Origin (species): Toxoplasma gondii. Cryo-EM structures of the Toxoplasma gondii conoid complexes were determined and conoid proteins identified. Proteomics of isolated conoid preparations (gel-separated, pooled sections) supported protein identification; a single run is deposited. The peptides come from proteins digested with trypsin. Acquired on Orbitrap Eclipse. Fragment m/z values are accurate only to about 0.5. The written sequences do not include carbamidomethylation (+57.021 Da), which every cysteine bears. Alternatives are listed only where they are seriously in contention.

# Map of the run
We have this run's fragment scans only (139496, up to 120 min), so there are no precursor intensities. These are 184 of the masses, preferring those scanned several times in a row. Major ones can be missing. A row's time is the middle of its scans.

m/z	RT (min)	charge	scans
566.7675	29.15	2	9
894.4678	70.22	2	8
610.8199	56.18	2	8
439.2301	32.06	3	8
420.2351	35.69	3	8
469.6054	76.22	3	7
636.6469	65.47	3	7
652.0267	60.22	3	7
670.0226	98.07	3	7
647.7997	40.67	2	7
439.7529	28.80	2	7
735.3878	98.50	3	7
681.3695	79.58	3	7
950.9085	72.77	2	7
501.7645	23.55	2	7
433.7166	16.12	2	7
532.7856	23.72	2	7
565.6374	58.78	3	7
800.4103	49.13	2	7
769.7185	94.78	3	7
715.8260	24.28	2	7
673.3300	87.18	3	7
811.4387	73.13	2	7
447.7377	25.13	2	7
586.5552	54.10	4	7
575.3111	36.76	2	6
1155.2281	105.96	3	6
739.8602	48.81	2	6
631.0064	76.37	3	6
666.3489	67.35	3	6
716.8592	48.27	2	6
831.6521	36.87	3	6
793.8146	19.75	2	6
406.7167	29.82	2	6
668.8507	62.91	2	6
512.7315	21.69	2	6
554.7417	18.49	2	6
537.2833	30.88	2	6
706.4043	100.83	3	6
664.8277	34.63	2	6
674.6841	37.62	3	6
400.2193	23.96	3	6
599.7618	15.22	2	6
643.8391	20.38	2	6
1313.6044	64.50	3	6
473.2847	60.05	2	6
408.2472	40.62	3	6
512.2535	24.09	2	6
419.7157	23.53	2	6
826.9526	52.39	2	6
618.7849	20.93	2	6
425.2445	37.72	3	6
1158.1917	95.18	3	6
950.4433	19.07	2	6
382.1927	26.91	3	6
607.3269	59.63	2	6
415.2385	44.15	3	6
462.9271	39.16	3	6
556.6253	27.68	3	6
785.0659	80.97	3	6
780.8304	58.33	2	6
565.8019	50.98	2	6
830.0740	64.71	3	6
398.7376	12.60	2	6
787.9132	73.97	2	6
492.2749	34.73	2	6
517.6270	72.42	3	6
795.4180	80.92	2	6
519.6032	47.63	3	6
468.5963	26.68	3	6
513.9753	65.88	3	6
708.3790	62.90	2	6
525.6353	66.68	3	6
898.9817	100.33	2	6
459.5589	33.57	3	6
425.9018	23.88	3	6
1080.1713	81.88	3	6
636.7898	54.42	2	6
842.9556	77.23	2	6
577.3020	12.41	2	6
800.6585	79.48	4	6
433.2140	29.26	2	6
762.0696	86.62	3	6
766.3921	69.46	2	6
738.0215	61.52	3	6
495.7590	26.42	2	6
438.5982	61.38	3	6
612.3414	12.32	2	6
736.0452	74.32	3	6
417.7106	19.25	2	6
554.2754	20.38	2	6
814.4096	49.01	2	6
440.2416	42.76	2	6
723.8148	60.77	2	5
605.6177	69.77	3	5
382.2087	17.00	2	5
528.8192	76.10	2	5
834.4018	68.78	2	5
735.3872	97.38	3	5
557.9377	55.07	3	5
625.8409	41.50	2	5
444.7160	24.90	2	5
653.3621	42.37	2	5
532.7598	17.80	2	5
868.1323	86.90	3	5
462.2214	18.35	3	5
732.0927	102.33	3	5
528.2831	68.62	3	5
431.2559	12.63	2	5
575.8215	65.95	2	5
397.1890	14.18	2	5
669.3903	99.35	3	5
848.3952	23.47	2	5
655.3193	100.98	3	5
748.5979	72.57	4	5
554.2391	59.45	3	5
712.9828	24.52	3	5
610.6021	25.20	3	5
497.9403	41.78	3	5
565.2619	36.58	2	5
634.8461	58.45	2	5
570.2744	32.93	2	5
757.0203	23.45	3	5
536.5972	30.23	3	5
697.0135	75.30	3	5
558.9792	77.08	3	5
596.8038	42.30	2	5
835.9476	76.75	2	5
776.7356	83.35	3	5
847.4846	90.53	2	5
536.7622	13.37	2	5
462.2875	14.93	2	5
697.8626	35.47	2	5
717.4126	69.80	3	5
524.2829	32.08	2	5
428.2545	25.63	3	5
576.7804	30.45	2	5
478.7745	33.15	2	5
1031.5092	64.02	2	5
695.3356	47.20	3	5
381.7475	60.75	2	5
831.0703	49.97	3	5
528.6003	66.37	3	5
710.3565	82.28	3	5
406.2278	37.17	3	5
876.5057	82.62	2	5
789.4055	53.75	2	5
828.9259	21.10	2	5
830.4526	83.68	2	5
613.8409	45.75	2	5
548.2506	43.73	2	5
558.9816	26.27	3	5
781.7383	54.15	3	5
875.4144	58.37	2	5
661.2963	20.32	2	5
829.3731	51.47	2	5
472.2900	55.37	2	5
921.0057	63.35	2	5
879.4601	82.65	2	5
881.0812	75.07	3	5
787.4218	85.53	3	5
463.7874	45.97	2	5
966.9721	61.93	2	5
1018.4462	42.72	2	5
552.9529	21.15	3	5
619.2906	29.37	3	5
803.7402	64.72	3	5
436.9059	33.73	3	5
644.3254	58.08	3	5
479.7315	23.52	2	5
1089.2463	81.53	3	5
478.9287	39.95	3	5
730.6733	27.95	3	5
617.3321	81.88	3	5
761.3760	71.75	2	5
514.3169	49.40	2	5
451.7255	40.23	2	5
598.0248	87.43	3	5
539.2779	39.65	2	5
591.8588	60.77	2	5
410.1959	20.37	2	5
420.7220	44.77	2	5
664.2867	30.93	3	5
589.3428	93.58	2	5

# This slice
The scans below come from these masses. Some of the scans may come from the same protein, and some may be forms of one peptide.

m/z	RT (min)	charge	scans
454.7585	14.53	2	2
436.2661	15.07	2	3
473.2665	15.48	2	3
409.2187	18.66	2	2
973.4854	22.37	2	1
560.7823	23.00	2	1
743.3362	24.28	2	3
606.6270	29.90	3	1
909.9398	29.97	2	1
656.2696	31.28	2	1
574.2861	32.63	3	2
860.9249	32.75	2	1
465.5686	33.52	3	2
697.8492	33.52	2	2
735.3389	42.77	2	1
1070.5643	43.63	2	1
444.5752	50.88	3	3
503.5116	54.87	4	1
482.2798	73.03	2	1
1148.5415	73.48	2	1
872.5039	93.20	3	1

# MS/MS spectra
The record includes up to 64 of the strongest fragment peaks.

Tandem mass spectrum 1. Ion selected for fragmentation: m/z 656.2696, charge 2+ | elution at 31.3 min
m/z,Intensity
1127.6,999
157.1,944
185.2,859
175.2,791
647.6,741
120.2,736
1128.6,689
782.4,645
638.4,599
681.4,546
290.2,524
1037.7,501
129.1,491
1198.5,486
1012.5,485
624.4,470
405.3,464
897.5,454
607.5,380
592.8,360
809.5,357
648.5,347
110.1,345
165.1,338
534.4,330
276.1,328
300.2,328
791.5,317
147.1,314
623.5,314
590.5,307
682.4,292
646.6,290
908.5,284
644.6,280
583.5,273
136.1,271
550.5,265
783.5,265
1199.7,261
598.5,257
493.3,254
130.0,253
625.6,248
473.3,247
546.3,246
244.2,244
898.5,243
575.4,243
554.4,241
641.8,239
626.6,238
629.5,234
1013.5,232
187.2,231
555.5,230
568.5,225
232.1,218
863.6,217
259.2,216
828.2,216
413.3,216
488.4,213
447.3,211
Match: LADDDTFEDDR, probability 0.99
Marked peaks: {"175.2": "y1 +R", "290.2": "y2 +D", "405.3": "y3 +D", "534.4": "y4 +E", "681.4": "y5 +F", "782.4": "y6 +T", "897.5": "y7 +D", "1012.5": "y8 +D", "1127.6": "y9 +D", "1198.5": "y10 +A", "185.2": "b2 +LA", "300.2": "b3 +D", "157.1": "a2 or y1-H2O", "647.6": "p-H2O++", "120.2": "imm(F)", "682.4": "y5 M+1", "783.5": "y6 M+1", "898.5": "y7 M+1", "1013.5": "y8 M+1", "1128.6": "y9 M+1", "1199.7": "y10 M+1"}

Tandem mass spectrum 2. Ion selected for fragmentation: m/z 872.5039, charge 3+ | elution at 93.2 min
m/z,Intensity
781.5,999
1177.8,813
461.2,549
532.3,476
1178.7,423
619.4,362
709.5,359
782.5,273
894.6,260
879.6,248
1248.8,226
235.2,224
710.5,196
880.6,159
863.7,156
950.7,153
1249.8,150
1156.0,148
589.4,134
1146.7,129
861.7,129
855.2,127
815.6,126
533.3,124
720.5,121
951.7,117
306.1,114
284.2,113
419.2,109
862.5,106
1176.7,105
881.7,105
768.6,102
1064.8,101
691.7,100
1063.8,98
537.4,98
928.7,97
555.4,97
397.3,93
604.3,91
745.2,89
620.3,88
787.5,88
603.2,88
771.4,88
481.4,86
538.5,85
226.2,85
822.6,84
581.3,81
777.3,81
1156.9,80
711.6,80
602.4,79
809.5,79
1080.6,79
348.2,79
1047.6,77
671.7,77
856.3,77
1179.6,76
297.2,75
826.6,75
Match: M(+15.99)SAPQAAITKPLTILLAGIPGAHISK, probability 0.90
Marked peaks: {"555.4": "y5", "709.5": "y7 +PG", "822.6": "y8 +I", "879.6": "y9 +G", "950.7": "y10 +A", "1063.8": "y11 +L", "532.3": "y11++", "1176.7": "y12 +L", "1156.0": "y23++", "235.2": "b2 +M(+15.99)S", "306.1": "b3 +A", "602.4": "b6 +PQA", "720.5": "b14++", "777.3": "b15++ +L", "537.4": "y5-H2O", "710.5": "y7 M+1", "880.6": "y9 M+1", "951.7": "y10 M+1"}

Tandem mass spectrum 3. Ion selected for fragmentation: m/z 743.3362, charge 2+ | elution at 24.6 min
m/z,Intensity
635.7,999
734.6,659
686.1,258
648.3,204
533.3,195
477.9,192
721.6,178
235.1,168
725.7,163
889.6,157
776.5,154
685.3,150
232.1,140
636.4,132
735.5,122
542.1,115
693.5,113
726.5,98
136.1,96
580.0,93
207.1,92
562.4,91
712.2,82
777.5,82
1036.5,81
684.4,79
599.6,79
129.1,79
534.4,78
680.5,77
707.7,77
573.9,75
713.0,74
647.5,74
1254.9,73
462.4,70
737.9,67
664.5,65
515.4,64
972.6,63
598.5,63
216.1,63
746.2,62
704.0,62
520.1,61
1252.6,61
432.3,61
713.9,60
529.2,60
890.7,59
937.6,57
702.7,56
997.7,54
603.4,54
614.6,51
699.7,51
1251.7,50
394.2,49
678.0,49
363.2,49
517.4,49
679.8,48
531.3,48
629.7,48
Match: YASQM(+15.99)LQDAESAR, probability 0.99
Marked peaks: {"462.4": "y4", "533.3": "y5 +A", "648.3": "y6 +D", "776.5": "y7 +Q", "889.6": "y8 +L", "1036.5": "y9 +M(+15.99)", "1251.7": "y11 +SQ", "235.1": "b2 +YA", "515.4": "y5-H2O", "432.3": "b4-H2O", "207.1": "a2", "734.6": "p-H2O++", "534.4": "y5 M+1", "777.5": "y7 M+1", "890.7": "y8 M+1"}

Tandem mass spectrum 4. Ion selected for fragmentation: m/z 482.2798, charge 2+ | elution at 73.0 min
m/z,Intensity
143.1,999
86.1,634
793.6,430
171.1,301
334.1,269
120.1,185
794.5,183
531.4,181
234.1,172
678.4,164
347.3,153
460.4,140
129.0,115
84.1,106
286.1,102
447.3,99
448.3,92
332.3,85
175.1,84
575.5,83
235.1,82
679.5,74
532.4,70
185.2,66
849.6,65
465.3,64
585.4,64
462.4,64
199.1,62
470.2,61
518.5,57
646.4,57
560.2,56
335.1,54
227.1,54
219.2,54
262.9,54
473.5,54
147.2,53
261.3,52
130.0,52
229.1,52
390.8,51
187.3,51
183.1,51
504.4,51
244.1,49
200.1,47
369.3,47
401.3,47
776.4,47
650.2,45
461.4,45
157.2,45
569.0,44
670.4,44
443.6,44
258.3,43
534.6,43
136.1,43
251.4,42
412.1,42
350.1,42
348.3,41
Match: GLDFALLSK, probability 0.99
Marked peaks: {"147.2": "y1 +K", "234.1": "y2 +S", "347.3": "y3 +L", "460.4": "y4 +L", "531.4": "y5 +A", "678.4": "y6 +F", "793.6": "y7 +D", "171.1": "b2 +GL", "286.1": "b3 +D", "504.4": "b5 +FA", "129.0": "y1-H2O", "776.4": "y7-NH3", "143.1": "a2", "258.3": "a3", "86.1": "imm(L/I)", "120.1": "imm(F)", "461.4": "y4 M+1", "532.4": "y5 M+1", "679.5": "y6 M+1", "794.5": "y7 M+1"}

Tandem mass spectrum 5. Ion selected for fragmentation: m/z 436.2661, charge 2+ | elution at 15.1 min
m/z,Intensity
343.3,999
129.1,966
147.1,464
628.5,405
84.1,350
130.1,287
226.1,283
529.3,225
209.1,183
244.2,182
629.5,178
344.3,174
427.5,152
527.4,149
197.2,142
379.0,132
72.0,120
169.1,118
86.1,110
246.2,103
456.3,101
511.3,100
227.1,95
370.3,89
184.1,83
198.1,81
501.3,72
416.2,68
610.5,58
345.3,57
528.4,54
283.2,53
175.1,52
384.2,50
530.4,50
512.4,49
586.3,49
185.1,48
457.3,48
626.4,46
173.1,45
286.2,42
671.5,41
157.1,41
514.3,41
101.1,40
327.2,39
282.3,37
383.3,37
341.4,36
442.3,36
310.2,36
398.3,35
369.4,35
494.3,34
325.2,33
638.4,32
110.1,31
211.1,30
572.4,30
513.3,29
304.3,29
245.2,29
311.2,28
Match: DKTAIPVK, probability 0.99
Marked peaks: {"147.1": "y1 +K", "246.2": "y2 +V", "343.3": "y3 +P", "456.3": "y4 +I", "527.4": "y5 +A", "628.5": "y6 +T", "379.0": "y7++ +K", "244.2": "b2 +DK", "416.2": "b4 +TA", "529.3": "b5 +I", "626.4": "b6 +P", "129.1": "y1-H2O", "610.5": "y6-H2O", "226.1": "b2-H2O", "327.2": "b3-H2O", "398.3": "b4-H2O", "511.3": "b5-H2O", "501.3": "a5", "427.5": "p-H2O++", "72.0": "imm(V)", "86.1": "imm(L/I)", "528.4": "y5 M+1", "530.4": "b5 M+1", "629.5": "y6 M+1"}

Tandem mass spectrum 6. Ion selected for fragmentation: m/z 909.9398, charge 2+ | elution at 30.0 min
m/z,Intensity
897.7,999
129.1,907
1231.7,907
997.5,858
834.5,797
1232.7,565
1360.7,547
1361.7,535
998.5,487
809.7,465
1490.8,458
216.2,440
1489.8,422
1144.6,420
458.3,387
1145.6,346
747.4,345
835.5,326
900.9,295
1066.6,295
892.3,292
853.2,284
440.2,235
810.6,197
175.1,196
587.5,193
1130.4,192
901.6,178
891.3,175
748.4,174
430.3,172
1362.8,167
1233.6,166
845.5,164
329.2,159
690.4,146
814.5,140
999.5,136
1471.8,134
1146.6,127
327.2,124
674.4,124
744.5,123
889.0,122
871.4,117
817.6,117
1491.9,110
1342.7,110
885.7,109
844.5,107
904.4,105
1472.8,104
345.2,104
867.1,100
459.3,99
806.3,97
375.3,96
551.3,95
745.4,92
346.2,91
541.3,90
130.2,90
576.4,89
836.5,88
Match: ISKEESFYSGNSNSLR with an M+1 precursor, probability 0.99
Marked peaks: {"175.1": "y1 +R", "375.3": "y3 +SL", "576.4": "y5 +SN", "690.4": "y6 +N", "747.4": "y7 +G", "834.5": "y8 +S", "997.5": "y9 +Y", "1144.6": "y10 +F", "1231.7": "y11 +S", "1360.7": "y12 +E", "1489.8": "y13 +E", "809.7": "y14++ +K", "853.2": "y15++ +S", "329.2": "b3 +ISK", "458.3": "b4 +E", "587.5": "b5 +E", "674.4": "b6 +S", "1342.7": "y12-H2O", "1471.8": "y13-H2O", "440.2": "b4-H2O", "430.3": "a4", "459.3": "b4 M+1", "748.4": "y7 M+1", "835.5": "y8 M+1", "998.5": "y9 M+1", "1145.6": "y10 M+1", "1232.7": "y11 M+1", "1361.7": "y12 M+1", "1472.8": "y13-H2O M+1", "1490.8": "y13 M+1"}

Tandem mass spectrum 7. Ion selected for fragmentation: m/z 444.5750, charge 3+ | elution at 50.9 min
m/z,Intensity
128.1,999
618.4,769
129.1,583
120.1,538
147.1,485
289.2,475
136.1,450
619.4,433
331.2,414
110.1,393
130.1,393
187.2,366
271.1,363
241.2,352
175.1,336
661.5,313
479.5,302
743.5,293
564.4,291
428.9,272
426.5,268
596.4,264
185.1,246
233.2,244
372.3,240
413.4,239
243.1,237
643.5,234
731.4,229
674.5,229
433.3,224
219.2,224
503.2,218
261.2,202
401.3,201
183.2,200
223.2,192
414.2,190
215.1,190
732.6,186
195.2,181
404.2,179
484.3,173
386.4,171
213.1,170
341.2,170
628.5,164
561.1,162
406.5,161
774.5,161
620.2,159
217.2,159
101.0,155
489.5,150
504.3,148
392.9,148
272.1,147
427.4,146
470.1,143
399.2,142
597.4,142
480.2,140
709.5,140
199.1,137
Match: unassigned

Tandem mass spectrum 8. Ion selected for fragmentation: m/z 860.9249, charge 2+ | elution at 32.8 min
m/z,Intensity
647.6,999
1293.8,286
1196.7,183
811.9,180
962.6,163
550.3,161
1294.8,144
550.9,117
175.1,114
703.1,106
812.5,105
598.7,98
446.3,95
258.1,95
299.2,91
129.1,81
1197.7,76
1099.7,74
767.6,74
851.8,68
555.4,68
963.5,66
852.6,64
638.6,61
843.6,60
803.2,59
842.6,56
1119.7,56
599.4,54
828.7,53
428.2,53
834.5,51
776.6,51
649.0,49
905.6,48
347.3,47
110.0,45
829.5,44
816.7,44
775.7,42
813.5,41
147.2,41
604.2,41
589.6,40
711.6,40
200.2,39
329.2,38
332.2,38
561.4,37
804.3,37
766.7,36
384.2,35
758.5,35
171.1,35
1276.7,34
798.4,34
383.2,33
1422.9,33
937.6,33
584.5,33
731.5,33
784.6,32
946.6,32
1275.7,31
Match: VAQEPPHGACLALSDR, probability 0.99
Marked peaks: {"175.1": "y1 +R", "561.4": "y5", "834.5": "y7 +CL", "905.6": "y8 +A", "962.6": "y9 +G", "1099.7": "y10 +H", "550.3": "y10++", "1196.7": "y11 +P", "598.7": "y11++", "1293.8": "y12 +P", "647.6": "y12++", "1422.9": "y13 +E", "811.9": "y15++ +AQ", "171.1": "b2 +VA", "299.2": "b3 +Q", "428.2": "b4 +E", "1275.7": "y12-H2O", "1276.7": "y12-NH3", "703.1": "y13-H2O++", "798.4": "b8-H2O", "731.5": "a7", "110.0": "imm(H)", "963.5": "y9 M+1", "1197.7": "y11 M+1", "1294.8": "y12 M+1"}

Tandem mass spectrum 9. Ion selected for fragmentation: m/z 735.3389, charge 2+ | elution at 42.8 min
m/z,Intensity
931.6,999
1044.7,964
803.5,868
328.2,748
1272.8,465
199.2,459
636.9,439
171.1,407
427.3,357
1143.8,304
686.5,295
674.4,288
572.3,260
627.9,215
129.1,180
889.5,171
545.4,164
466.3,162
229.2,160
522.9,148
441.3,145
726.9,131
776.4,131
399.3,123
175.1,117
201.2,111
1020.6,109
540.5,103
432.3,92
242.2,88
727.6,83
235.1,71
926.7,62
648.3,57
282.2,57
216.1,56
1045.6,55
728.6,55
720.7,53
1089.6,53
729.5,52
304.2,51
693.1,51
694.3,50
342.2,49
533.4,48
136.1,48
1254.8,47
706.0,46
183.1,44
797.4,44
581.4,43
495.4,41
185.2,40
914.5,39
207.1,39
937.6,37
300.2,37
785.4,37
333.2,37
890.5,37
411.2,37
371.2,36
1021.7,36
Against scan 3, this peptide measures about 15.99 Da lighter. The peaks in common include scan 3's b2, y5, y6, y7 and y8. Moved by the same mass: scan 3's y9 to 1020.6.
Match: YASQMLQDAESAR, probability 0.90
Marked peaks: {"175.1": "y1 +R", "333.2": "y3 +SA", "533.4": "y5 +AE", "648.3": "y6 +D", "776.4": "y7 +Q", "889.5": "y8 +L", "1020.6": "y9 +M", "235.1": "b2 +YA", "581.4": "b5 +SQM", "937.6": "b8 +LQD", "229.2": "y2-NH3", "304.2": "b3-H2O", "432.3": "b4-H2O", "207.1": "a2", "890.5": "y8 M+1", "1021.7": "y9 M+1"}

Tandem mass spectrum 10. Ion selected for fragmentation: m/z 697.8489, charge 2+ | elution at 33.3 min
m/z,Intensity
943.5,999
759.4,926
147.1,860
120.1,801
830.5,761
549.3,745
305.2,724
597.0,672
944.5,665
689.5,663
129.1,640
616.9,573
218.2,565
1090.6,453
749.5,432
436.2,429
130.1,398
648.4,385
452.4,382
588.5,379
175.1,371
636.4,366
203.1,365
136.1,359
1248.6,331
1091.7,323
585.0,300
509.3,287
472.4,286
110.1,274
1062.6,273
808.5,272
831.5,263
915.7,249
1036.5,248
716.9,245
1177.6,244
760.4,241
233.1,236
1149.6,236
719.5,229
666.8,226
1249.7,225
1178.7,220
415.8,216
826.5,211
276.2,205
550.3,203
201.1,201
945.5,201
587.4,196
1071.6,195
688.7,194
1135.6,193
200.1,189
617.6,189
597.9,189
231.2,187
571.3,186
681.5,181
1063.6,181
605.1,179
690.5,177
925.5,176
Match: SDRVEGDALFSAK, probability 0.99
Marked peaks: {"147.1": "y1 +K", "218.2": "y2 +A", "305.2": "y3 +S", "452.4": "y4 +F", "636.4": "y6 +AL", "808.5": "y8 +GD", "1036.5": "y10 +VE", "597.0": "y11++ +R", "203.1": "b2 +SD", "587.4": "b5 +RVE", "759.4": "b7 +GD", "830.5": "b8 +A", "415.8": "b8++", "943.5": "b9 +L", "472.4": "b9++", "1090.6": "b10 +F", "1177.6": "b11 +S", "1248.6": "b12 +A", "129.1": "y1-H2O", "200.1": "y2-H2O", "201.1": "y2-NH3", "925.5": "b9-H2O", "175.1": "a2", "1062.6": "a10", "1149.6": "a11", "688.7": "p-H2O++", "120.1": "imm(F)", "760.4": "b7 M+1", "831.5": "b8 M+1", "944.5": "b9 M+1", "1091.7": "b10 M+1", "1178.7": "b11 M+1", "1249.7": "b12 M+1"}

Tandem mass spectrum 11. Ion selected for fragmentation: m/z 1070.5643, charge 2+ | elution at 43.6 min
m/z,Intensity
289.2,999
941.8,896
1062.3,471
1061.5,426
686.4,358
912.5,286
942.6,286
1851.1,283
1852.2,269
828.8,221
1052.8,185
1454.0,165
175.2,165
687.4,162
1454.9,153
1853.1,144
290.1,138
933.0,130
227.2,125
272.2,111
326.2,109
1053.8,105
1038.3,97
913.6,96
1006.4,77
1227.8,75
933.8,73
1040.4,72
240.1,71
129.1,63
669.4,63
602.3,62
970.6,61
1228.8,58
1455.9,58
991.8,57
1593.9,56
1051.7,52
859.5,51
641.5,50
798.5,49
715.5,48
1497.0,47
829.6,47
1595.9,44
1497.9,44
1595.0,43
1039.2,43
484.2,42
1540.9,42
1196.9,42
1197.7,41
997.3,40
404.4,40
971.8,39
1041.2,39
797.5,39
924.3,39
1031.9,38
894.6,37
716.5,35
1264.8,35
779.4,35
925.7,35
Match: KEPEVFELVRPEPGKDNR with an M+1 precursor, probability 0.99
Marked peaks: {"175.2": "y1 +R", "289.2": "y2 +N", "404.4": "y3 +D", "686.4": "y6 +PGK", "912.5": "y8 +PE", "828.8": "y14++", "941.8": "y16++ +PE", "484.2": "b4", "859.5": "b7 +VFE", "1227.8": "b10 +LVR", "1454.0": "b12 +PE", "1851.1": "b16", "272.2": "y2-NH3", "669.4": "y6-NH3", "797.5": "y7-H2O", "798.5": "y7-NH3", "894.6": "y8-H2O", "240.1": "b2-H2O", "1061.5": "p-H2O++", "687.4": "y6 M+1", "913.6": "y8 M+1", "1228.8": "b10 M+1", "1454.9": "b12 M+1", "1852.2": "b16 M+1"}

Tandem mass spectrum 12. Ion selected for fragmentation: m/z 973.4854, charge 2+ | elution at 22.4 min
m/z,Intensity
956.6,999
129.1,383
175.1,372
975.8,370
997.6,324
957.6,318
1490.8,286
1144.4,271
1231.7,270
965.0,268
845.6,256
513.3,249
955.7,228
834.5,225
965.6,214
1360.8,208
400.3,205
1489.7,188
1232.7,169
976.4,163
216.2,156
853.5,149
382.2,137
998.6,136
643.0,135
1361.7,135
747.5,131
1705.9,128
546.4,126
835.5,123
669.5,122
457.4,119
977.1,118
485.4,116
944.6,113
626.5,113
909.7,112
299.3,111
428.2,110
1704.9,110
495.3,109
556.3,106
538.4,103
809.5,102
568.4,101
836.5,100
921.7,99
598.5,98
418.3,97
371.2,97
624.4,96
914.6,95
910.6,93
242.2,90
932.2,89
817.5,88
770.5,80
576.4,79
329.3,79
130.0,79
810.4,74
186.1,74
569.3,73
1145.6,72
Match: KISKEESFYSGNSNSLR, probability 0.99
Marked peaks: {"175.1": "y1 +R", "576.4": "y5", "747.5": "y7 +GN", "834.5": "y8 +S", "997.6": "y9 +Y", "1231.7": "y11 +SF", "1360.8": "y12 +E", "1489.7": "y13 +E", "809.5": "y14++ +K", "1704.9": "y15 +S", "909.7": "y16++ +I", "242.2": "b2 +KI", "329.3": "b3 +S", "457.4": "b4 +K", "817.5": "y8-NH3", "568.4": "b5-H2O", "835.5": "y8 M+1", "998.6": "y9 M+1", "1232.7": "y11 M+1", "1361.7": "y12 M+1", "1705.9": "y15 M+1"}

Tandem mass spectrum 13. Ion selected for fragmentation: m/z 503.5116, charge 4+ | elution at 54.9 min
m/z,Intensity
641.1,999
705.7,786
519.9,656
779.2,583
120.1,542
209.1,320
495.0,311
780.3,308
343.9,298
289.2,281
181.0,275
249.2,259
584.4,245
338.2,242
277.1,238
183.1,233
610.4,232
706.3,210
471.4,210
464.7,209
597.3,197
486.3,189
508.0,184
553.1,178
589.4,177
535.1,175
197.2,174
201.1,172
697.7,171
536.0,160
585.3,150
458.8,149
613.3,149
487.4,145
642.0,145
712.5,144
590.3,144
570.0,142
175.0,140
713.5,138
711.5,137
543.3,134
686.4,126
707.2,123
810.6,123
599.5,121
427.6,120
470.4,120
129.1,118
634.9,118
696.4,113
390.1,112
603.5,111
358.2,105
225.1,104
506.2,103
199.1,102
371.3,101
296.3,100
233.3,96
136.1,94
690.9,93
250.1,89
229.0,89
Match: EPEVFELVRPEPGKDNR, probability 0.99
Marked peaks: {"175.0": "y1 +R", "289.2": "y2 +N", "589.4": "y5 +GKD", "686.4": "y6 +P", "535.1": "y9++ +RPE", "584.4": "y10++ +V", "641.1": "y11++ +L", "705.7": "y12++ +E", "779.2": "y13++ +F", "519.9": "y13+++", "209.1": "b2-H2O", "199.1": "a2", "120.1": "imm(F)"}

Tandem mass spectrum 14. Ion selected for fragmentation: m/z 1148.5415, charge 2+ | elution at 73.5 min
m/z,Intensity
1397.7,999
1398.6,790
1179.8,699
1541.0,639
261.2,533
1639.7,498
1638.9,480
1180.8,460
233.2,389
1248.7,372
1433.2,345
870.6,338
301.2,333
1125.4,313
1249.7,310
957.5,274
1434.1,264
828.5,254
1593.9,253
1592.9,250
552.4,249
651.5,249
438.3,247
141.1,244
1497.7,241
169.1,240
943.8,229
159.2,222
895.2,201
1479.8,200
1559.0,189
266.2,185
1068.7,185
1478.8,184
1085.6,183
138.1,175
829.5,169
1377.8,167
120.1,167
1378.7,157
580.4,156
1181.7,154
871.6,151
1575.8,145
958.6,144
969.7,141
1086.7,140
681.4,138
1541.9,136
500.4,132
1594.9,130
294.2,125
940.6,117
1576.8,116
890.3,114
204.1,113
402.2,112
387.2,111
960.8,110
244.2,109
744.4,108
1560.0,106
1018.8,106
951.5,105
Match: IFVGTWNTEYQEFENHGPK, probability 0.99
Marked peaks: {"244.2": "y2 +PK", "301.2": "y3 +G", "438.3": "y4 +H", "552.4": "y5 +N", "681.4": "y6 +E", "828.5": "y7 +F", "957.5": "y8 +E", "1085.6": "y9 +Q", "1248.7": "y10 +Y", "1377.8": "y11 +E", "1478.8": "y12 +T", "1592.9": "y13 +N", "940.6": "y15++ +TW", "1018.8": "y17++ +VG", "261.2": "b2 +IF", "1575.8": "y13-NH3", "500.4": "b5-H2O", "233.2": "a2", "120.1": "imm(F)", "159.2": "imm(W)", "829.5": "y7 M+1", "958.6": "y8 M+1", "1086.7": "y9 M+1", "1249.7": "y10 M+1", "1378.7": "y11 M+1", "1479.8": "y12 M+1", "1576.8": "y13-NH3 M+1", "1593.9": "y13 M+1"}

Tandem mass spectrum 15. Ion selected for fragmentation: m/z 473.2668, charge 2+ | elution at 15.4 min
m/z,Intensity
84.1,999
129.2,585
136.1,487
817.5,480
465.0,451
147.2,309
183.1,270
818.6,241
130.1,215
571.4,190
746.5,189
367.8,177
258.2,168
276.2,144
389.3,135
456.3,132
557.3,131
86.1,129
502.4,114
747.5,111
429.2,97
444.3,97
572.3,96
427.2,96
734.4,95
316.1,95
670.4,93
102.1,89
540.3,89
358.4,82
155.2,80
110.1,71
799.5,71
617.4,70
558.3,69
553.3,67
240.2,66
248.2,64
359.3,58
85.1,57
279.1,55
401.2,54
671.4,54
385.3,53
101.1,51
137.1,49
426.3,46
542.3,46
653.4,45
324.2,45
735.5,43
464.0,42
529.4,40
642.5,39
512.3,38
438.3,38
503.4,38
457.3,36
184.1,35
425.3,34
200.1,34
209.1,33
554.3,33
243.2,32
Match: KAEDILEK, probability 0.99
Marked peaks: {"147.2": "y1 +K", "276.2": "y2 +E", "389.3": "y3 +L", "502.4": "y4 +I", "617.4": "y5 +D", "746.5": "y6 +E", "817.5": "y7 +A", "200.1": "b2 +KA", "444.3": "b4 +ED", "557.3": "b5 +I", "670.4": "b6 +L", "129.2": "y1-H2O", "258.2": "y2-H2O", "183.1": "b2-NH3", "426.3": "b4-H2O", "427.2": "b4-NH3", "540.3": "b5-NH3", "653.4": "b6-NH3", "101.1": "a1", "529.4": "a5", "642.5": "a6", "86.1": "imm(L/I)", "503.4": "y4 M+1", "747.5": "y6 M+1", "818.6": "y7 M+1"}

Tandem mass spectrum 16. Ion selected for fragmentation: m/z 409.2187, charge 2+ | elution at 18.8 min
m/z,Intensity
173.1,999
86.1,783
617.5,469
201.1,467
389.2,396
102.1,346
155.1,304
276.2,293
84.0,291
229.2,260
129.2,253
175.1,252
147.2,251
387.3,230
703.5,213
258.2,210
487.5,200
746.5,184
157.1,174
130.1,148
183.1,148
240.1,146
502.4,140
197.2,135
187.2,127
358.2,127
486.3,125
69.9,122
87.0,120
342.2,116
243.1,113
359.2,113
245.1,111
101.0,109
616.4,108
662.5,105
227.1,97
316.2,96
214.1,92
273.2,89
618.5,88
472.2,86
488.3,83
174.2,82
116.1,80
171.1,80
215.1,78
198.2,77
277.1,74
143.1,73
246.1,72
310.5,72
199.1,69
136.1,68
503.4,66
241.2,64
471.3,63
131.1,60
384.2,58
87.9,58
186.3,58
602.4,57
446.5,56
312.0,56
Against scan 15, the neutral mass is about 128.10 Da lighter. Recurring here: that scan's y1, y2, y3, y4, y5 and y6. Shifted by that mass: scan 15's b4 to 316.2 (b3 here).
Match: AEDILEK, probability 0.99
Marked peaks: {"147.2": "y1 +K", "276.2": "y2 +E", "389.2": "y3 +L", "502.4": "y4 +I", "617.5": "y5 +D", "746.5": "y6 +E", "201.1": "b2 +AE", "316.2": "b3 +D", "129.2": "y1-H2O", "258.2": "y2-H2O", "183.1": "b2-H2O", "173.1": "a2", "86.1": "imm(L/I)", "618.5": "y5 M+1"}

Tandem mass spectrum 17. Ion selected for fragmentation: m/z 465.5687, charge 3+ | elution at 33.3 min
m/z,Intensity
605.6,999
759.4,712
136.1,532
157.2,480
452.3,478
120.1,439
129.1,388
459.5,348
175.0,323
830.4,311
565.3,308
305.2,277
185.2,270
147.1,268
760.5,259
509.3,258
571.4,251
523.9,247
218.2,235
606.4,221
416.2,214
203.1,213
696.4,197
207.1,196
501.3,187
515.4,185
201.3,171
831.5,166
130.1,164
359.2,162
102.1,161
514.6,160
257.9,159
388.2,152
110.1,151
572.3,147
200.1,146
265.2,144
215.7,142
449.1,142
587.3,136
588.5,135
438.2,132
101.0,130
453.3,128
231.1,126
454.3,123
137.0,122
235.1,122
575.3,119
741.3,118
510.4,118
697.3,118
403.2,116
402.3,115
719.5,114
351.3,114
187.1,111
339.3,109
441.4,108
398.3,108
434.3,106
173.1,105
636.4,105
Same neutral mass as scan 10, at another charge and at about the same time. The peaks in common include that scan's b5, b7, b8, y1, y2, y3, y4 and y6.
Match: SDRVEGDALFSAK, probability 0.99
Marked peaks: {"147.1": "y1 +K", "218.2": "y2 +A", "305.2": "y3 +S", "452.3": "y4 +F", "565.3": "y5 +L", "636.4": "y6 +A", "203.1": "b2 +SD", "359.2": "b3 +R", "587.3": "b5 +VE", "759.4": "b7 +GD", "830.4": "b8 +A", "129.1": "y1-H2O", "200.1": "y2-H2O", "434.3": "y4-H2O", "741.3": "b7-H2O", "175.0": "a2", "120.1": "imm(F)", "453.3": "y4 M+1", "760.5": "b7 M+1", "831.5": "b8 M+1"}

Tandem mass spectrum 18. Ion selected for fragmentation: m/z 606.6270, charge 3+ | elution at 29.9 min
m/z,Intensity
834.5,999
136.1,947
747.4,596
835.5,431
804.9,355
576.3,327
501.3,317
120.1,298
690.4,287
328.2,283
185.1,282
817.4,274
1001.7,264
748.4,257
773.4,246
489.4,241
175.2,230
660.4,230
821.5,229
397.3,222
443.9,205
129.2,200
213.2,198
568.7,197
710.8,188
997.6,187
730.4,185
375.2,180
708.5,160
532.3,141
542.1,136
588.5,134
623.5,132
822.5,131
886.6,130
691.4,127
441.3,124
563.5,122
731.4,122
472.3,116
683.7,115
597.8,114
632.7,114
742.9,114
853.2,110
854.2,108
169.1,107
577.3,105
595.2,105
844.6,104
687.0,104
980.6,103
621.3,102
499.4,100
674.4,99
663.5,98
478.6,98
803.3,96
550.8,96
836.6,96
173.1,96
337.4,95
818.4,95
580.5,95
Compared with scan 12, the neutral mass is about 128.10 Da lighter. The peaks in common include that scan's y1, y5, y7, y8 and y9.
Match: ISKEESFYSGNSNSLR, probability 0.99
Marked peaks: {"175.2": "y1 +R", "375.2": "y3 +SL", "489.4": "y4 +N", "576.3": "y5 +S", "690.4": "y6 +N", "747.4": "y7 +G", "834.5": "y8 +S", "997.6": "y9 +Y", "499.4": "y9++", "853.2": "y15++", "674.4": "b6", "821.5": "b7 +F", "472.3": "y4-NH3", "730.4": "y7-NH3", "441.3": "b4-NH3", "173.1": "a2", "120.1": "imm(F)", "136.1": "imm(Y)", "577.3": "y5 M+1", "691.4": "y6 M+1", "748.4": "y7 M+1", "835.5": "y8 M+1"}

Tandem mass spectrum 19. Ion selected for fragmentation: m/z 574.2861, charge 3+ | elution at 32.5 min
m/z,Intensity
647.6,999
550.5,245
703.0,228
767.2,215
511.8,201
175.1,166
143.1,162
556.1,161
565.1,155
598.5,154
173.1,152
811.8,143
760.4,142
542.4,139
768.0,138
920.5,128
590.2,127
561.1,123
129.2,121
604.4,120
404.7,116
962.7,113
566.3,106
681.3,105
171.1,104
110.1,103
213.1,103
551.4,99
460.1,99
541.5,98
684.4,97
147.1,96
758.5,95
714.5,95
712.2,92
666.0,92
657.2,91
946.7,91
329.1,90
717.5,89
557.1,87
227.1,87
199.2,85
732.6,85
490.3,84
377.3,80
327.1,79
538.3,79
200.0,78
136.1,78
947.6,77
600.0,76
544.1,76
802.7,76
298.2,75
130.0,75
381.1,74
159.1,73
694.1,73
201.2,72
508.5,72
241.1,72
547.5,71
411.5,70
Same neutral mass as scan 8, at another charge and at about the same time. Shared peaks include scan 8's b2, y1, y9, y10++, y12++ and y15++.
Match: VAQEPPHGACLALSDR, probability 0.99
Marked peaks: {"175.1": "y1 +R", "377.3": "y3 +SD", "490.3": "y4 +L", "962.7": "y9", "550.5": "y10++ +H", "647.6": "y12++ +PP", "712.2": "y13++ +E", "811.8": "y15++ +AQ", "171.1": "b2 +VA", "657.2": "y6-NH3", "143.1": "a2", "541.5": "y15+++ or y10-H2O++", "110.1": "imm(H)"}

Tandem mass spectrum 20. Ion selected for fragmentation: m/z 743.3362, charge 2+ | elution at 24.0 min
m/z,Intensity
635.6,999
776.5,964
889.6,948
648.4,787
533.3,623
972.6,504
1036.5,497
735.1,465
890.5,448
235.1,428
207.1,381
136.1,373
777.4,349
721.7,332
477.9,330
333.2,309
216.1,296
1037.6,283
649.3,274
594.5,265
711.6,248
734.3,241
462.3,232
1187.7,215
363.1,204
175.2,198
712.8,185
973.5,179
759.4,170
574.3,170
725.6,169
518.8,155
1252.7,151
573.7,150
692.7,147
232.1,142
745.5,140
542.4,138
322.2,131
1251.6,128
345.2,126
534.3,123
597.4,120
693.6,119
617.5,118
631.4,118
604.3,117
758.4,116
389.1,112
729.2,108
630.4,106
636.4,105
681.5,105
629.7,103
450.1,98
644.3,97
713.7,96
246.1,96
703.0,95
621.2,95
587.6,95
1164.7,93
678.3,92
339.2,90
The same precursor as scan 3. Recurring here: that scan's b2, y4, y5, y6, y7, y8, y9 and y11.
Match: YASQM(+15.99)LQDAESAR, probability 0.99
Marked peaks: {"175.2": "y1 +R", "246.1": "y2 +A", "333.2": "y3 +S", "462.3": "y4 +E", "533.3": "y5 +A", "648.4": "y6 +D", "776.5": "y7 +Q", "889.6": "y8 +L", "1036.5": "y9 +M(+15.99)", "518.8": "y9++", "1251.6": "y11 +SQ", "235.1": "b2 +YA", "322.2": "b3 +S", "597.4": "b5 +QM(+15.99)", "630.4": "y6-H2O", "759.4": "y7-NH3", "207.1": "a2", "734.3": "p-H2O++", "534.3": "y5 M+1", "649.3": "y6 M+1", "777.4": "y7 M+1", "890.5": "y8 M+1", "1037.6": "y9 M+1"}

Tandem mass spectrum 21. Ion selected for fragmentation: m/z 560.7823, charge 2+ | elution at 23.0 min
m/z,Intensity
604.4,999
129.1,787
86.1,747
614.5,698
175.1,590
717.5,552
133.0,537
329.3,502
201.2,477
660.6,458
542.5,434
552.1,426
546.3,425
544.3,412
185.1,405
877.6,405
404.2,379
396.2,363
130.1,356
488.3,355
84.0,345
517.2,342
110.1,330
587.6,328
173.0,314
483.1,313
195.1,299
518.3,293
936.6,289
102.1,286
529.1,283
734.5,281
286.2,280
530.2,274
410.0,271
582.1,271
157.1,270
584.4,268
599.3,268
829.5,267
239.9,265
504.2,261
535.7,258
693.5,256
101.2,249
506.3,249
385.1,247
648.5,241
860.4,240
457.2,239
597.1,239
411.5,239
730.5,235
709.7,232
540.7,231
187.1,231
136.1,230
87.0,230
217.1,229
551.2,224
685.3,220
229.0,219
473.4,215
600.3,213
Match: IANAM(+15.99)FQPGR, probability 0.90
Marked peaks: {"175.1": "y1 +R", "329.3": "y3 +PG", "457.2": "y4 +Q", "604.4": "y5 +F", "936.6": "y8 +NAM(+15.99)", "504.2": "y9++ +A", "185.1": "b2 +IA", "517.2": "b5 +NAM(+15.99)", "157.1": "a2 or y1-H2O", "552.1": "p-H2O++"}

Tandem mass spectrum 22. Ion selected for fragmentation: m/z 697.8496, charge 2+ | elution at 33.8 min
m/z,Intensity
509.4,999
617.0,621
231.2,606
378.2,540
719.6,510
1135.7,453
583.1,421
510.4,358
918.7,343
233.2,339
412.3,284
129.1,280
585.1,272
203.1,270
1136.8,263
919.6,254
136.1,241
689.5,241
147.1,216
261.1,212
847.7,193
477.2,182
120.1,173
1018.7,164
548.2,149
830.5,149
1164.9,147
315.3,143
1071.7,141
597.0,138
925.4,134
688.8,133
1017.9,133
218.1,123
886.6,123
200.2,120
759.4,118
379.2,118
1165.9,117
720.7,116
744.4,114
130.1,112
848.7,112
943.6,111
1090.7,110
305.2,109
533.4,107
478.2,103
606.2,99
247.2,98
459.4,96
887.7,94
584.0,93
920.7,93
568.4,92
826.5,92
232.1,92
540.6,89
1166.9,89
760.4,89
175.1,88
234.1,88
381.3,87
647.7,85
The same neutral mass as scan 17, at another charge and at about the same time. The peaks in common include that scan's b2, b7, b8, y1, y2 and y3.
Match: SDRVEGDALFSAK, probability 0.99
Marked peaks: {"147.1": "y1 +K", "218.1": "y2 +A", "305.2": "y3 +S", "597.0": "y11++", "203.1": "b2 +SD", "759.4": "b7", "830.5": "b8 +A", "943.6": "b9 +L", "1090.7": "b10 +F", "129.1": "y1-H2O", "200.2": "y2-H2O", "548.2": "y5-NH3", "925.4": "b9-H2O", "175.1": "a2", "688.8": "p-H2O++", "120.1": "imm(F)"}

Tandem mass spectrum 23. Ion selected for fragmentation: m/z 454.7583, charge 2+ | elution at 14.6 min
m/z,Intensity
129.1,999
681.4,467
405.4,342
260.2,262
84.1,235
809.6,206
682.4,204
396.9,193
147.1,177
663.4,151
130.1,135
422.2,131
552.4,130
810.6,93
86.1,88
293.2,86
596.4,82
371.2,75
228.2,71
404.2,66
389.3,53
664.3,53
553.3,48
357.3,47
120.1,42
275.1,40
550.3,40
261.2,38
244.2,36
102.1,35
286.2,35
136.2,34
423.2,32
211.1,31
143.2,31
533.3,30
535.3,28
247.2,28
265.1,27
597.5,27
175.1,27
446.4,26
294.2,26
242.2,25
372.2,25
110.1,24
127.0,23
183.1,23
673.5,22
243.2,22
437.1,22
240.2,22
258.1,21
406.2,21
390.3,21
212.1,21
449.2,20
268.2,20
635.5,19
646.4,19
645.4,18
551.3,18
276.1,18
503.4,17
Match: VKEYELK, probability 0.95
Marked peaks: {"147.1": "y1 +K", "260.2": "y2 +L", "389.3": "y3 +E", "552.4": "y4 +Y", "681.4": "y5 +E", "809.6": "y6 +K", "405.4": "y6++", "228.2": "b2 +VK", "357.3": "b3 +E", "129.1": "y1-H2O", "371.2": "y3-H2O", "535.3": "y4-NH3", "663.4": "y5-H2O", "211.1": "b2-NH3", "86.1": "imm(L/I)", "136.2": "imm(Y)", "553.3": "y4 M+1", "682.4": "y5 M+1", "810.6": "y6 M+1"}

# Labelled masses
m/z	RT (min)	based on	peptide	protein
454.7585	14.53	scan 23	VKEYELK	RPL11
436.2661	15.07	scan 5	DKTAIPVK	Endonuclease/exonuclease/phosphatase family protein (A0A125YFF2)
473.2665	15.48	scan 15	KAEDILEK	RPL11
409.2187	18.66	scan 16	AEDILEK	RPL11
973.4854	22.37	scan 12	KISKEESFYSGNSNSLR	Endonuclease/exonuclease/phosphatase family protein (A0A125YFF2)
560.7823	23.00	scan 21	IANAM(+15.99)FQPGR	RED family protein (A0A125YLV9)
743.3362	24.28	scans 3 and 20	YASQM(+15.99)LQDAESAR	Endonuclease/exonuclease/phosphatase family protein (A0A125YFF2)
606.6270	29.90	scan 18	ISKEESFYSGNSNSLR	Endonuclease/exonuclease/phosphatase family protein (A0A125YFF2)
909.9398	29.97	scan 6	ISKEESFYSGNSNSLR with an M+1 precursor	Endonuclease/exonuclease/phosphatase family protein (A0A125YFF2)
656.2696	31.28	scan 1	LADDDTFEDDR	Rhoptry protein ROP15 (A0A7J6KEX9)
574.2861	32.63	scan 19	VAQEPPHGACLALSDR	Endonuclease/exonuclease/phosphatase family protein (A0A125YFF2)
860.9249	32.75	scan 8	VAQEPPHGACLALSDR	Endonuclease/exonuclease/phosphatase family protein (A0A125YFF2)
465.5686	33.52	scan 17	SDRVEGDALFSAK	Endonuclease/exonuclease/phosphatase family protein (A0A125YFF2)
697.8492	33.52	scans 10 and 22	SDRVEGDALFSAK	Endonuclease/exonuclease/phosphatase family protein (A0A125YFF2)
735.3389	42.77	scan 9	YASQMLQDAESAR	Endonuclease/exonuclease/phosphatase family protein (A0A125YFF2)
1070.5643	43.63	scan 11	KEPEVFELVRPEPGKDNR with an M+1 precursor	Endonuclease/exonuclease/phosphatase family protein (A0A125YFF2)
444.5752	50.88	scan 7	unknown	-
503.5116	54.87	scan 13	EPEVFELVRPEPGKDNR	Endonuclease/exonuclease/phosphatase family protein (A0A125YFF2)
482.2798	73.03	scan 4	GLDFALLSK	RED family protein (A0A125YLV9)
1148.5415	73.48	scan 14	IFVGTWNTEYQEFENHGPK	Endonuclease/exonuclease/phosphatase family protein (A0A125YFF2)
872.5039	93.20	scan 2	M(+15.99)SAPQAAITKPLTILLAGIPGAHISK	Rhoptry protein ROP15 (A0A7J6KEX9)

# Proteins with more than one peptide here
- Scans 1 and 2: 2 peptides of Rhoptry protein ROP15 (TGRH88_008770, A0A7J6KEX9). These scans cover residues 197-222 and 277-287 of its 333 residues.
- Scans 3, 5, 6, 8, 9, 10, 11, 12, 13, 14, 17, 18, 19, 20 and 22: 9 peptides of Endonuclease/exonuclease/phosphatase family protein (TGME49_293190, A0A125YFF2). These scans cover residues 61-76, 147-159, 169-226 and 250-266 of its 682 residues.
- Scans 4 and 21: 2 peptides of RED family protein (TGME49_249360, A0A125YLV9). These scans cover residues 138-146 and 220-229 of its 586 residues.
- Scans 15, 16 and 23: 3 peptides of Ribosomal protein RPL11 (RPL11, A0A125YTH5). These scans cover residues 76-83 and 87-93 of its 175 residues.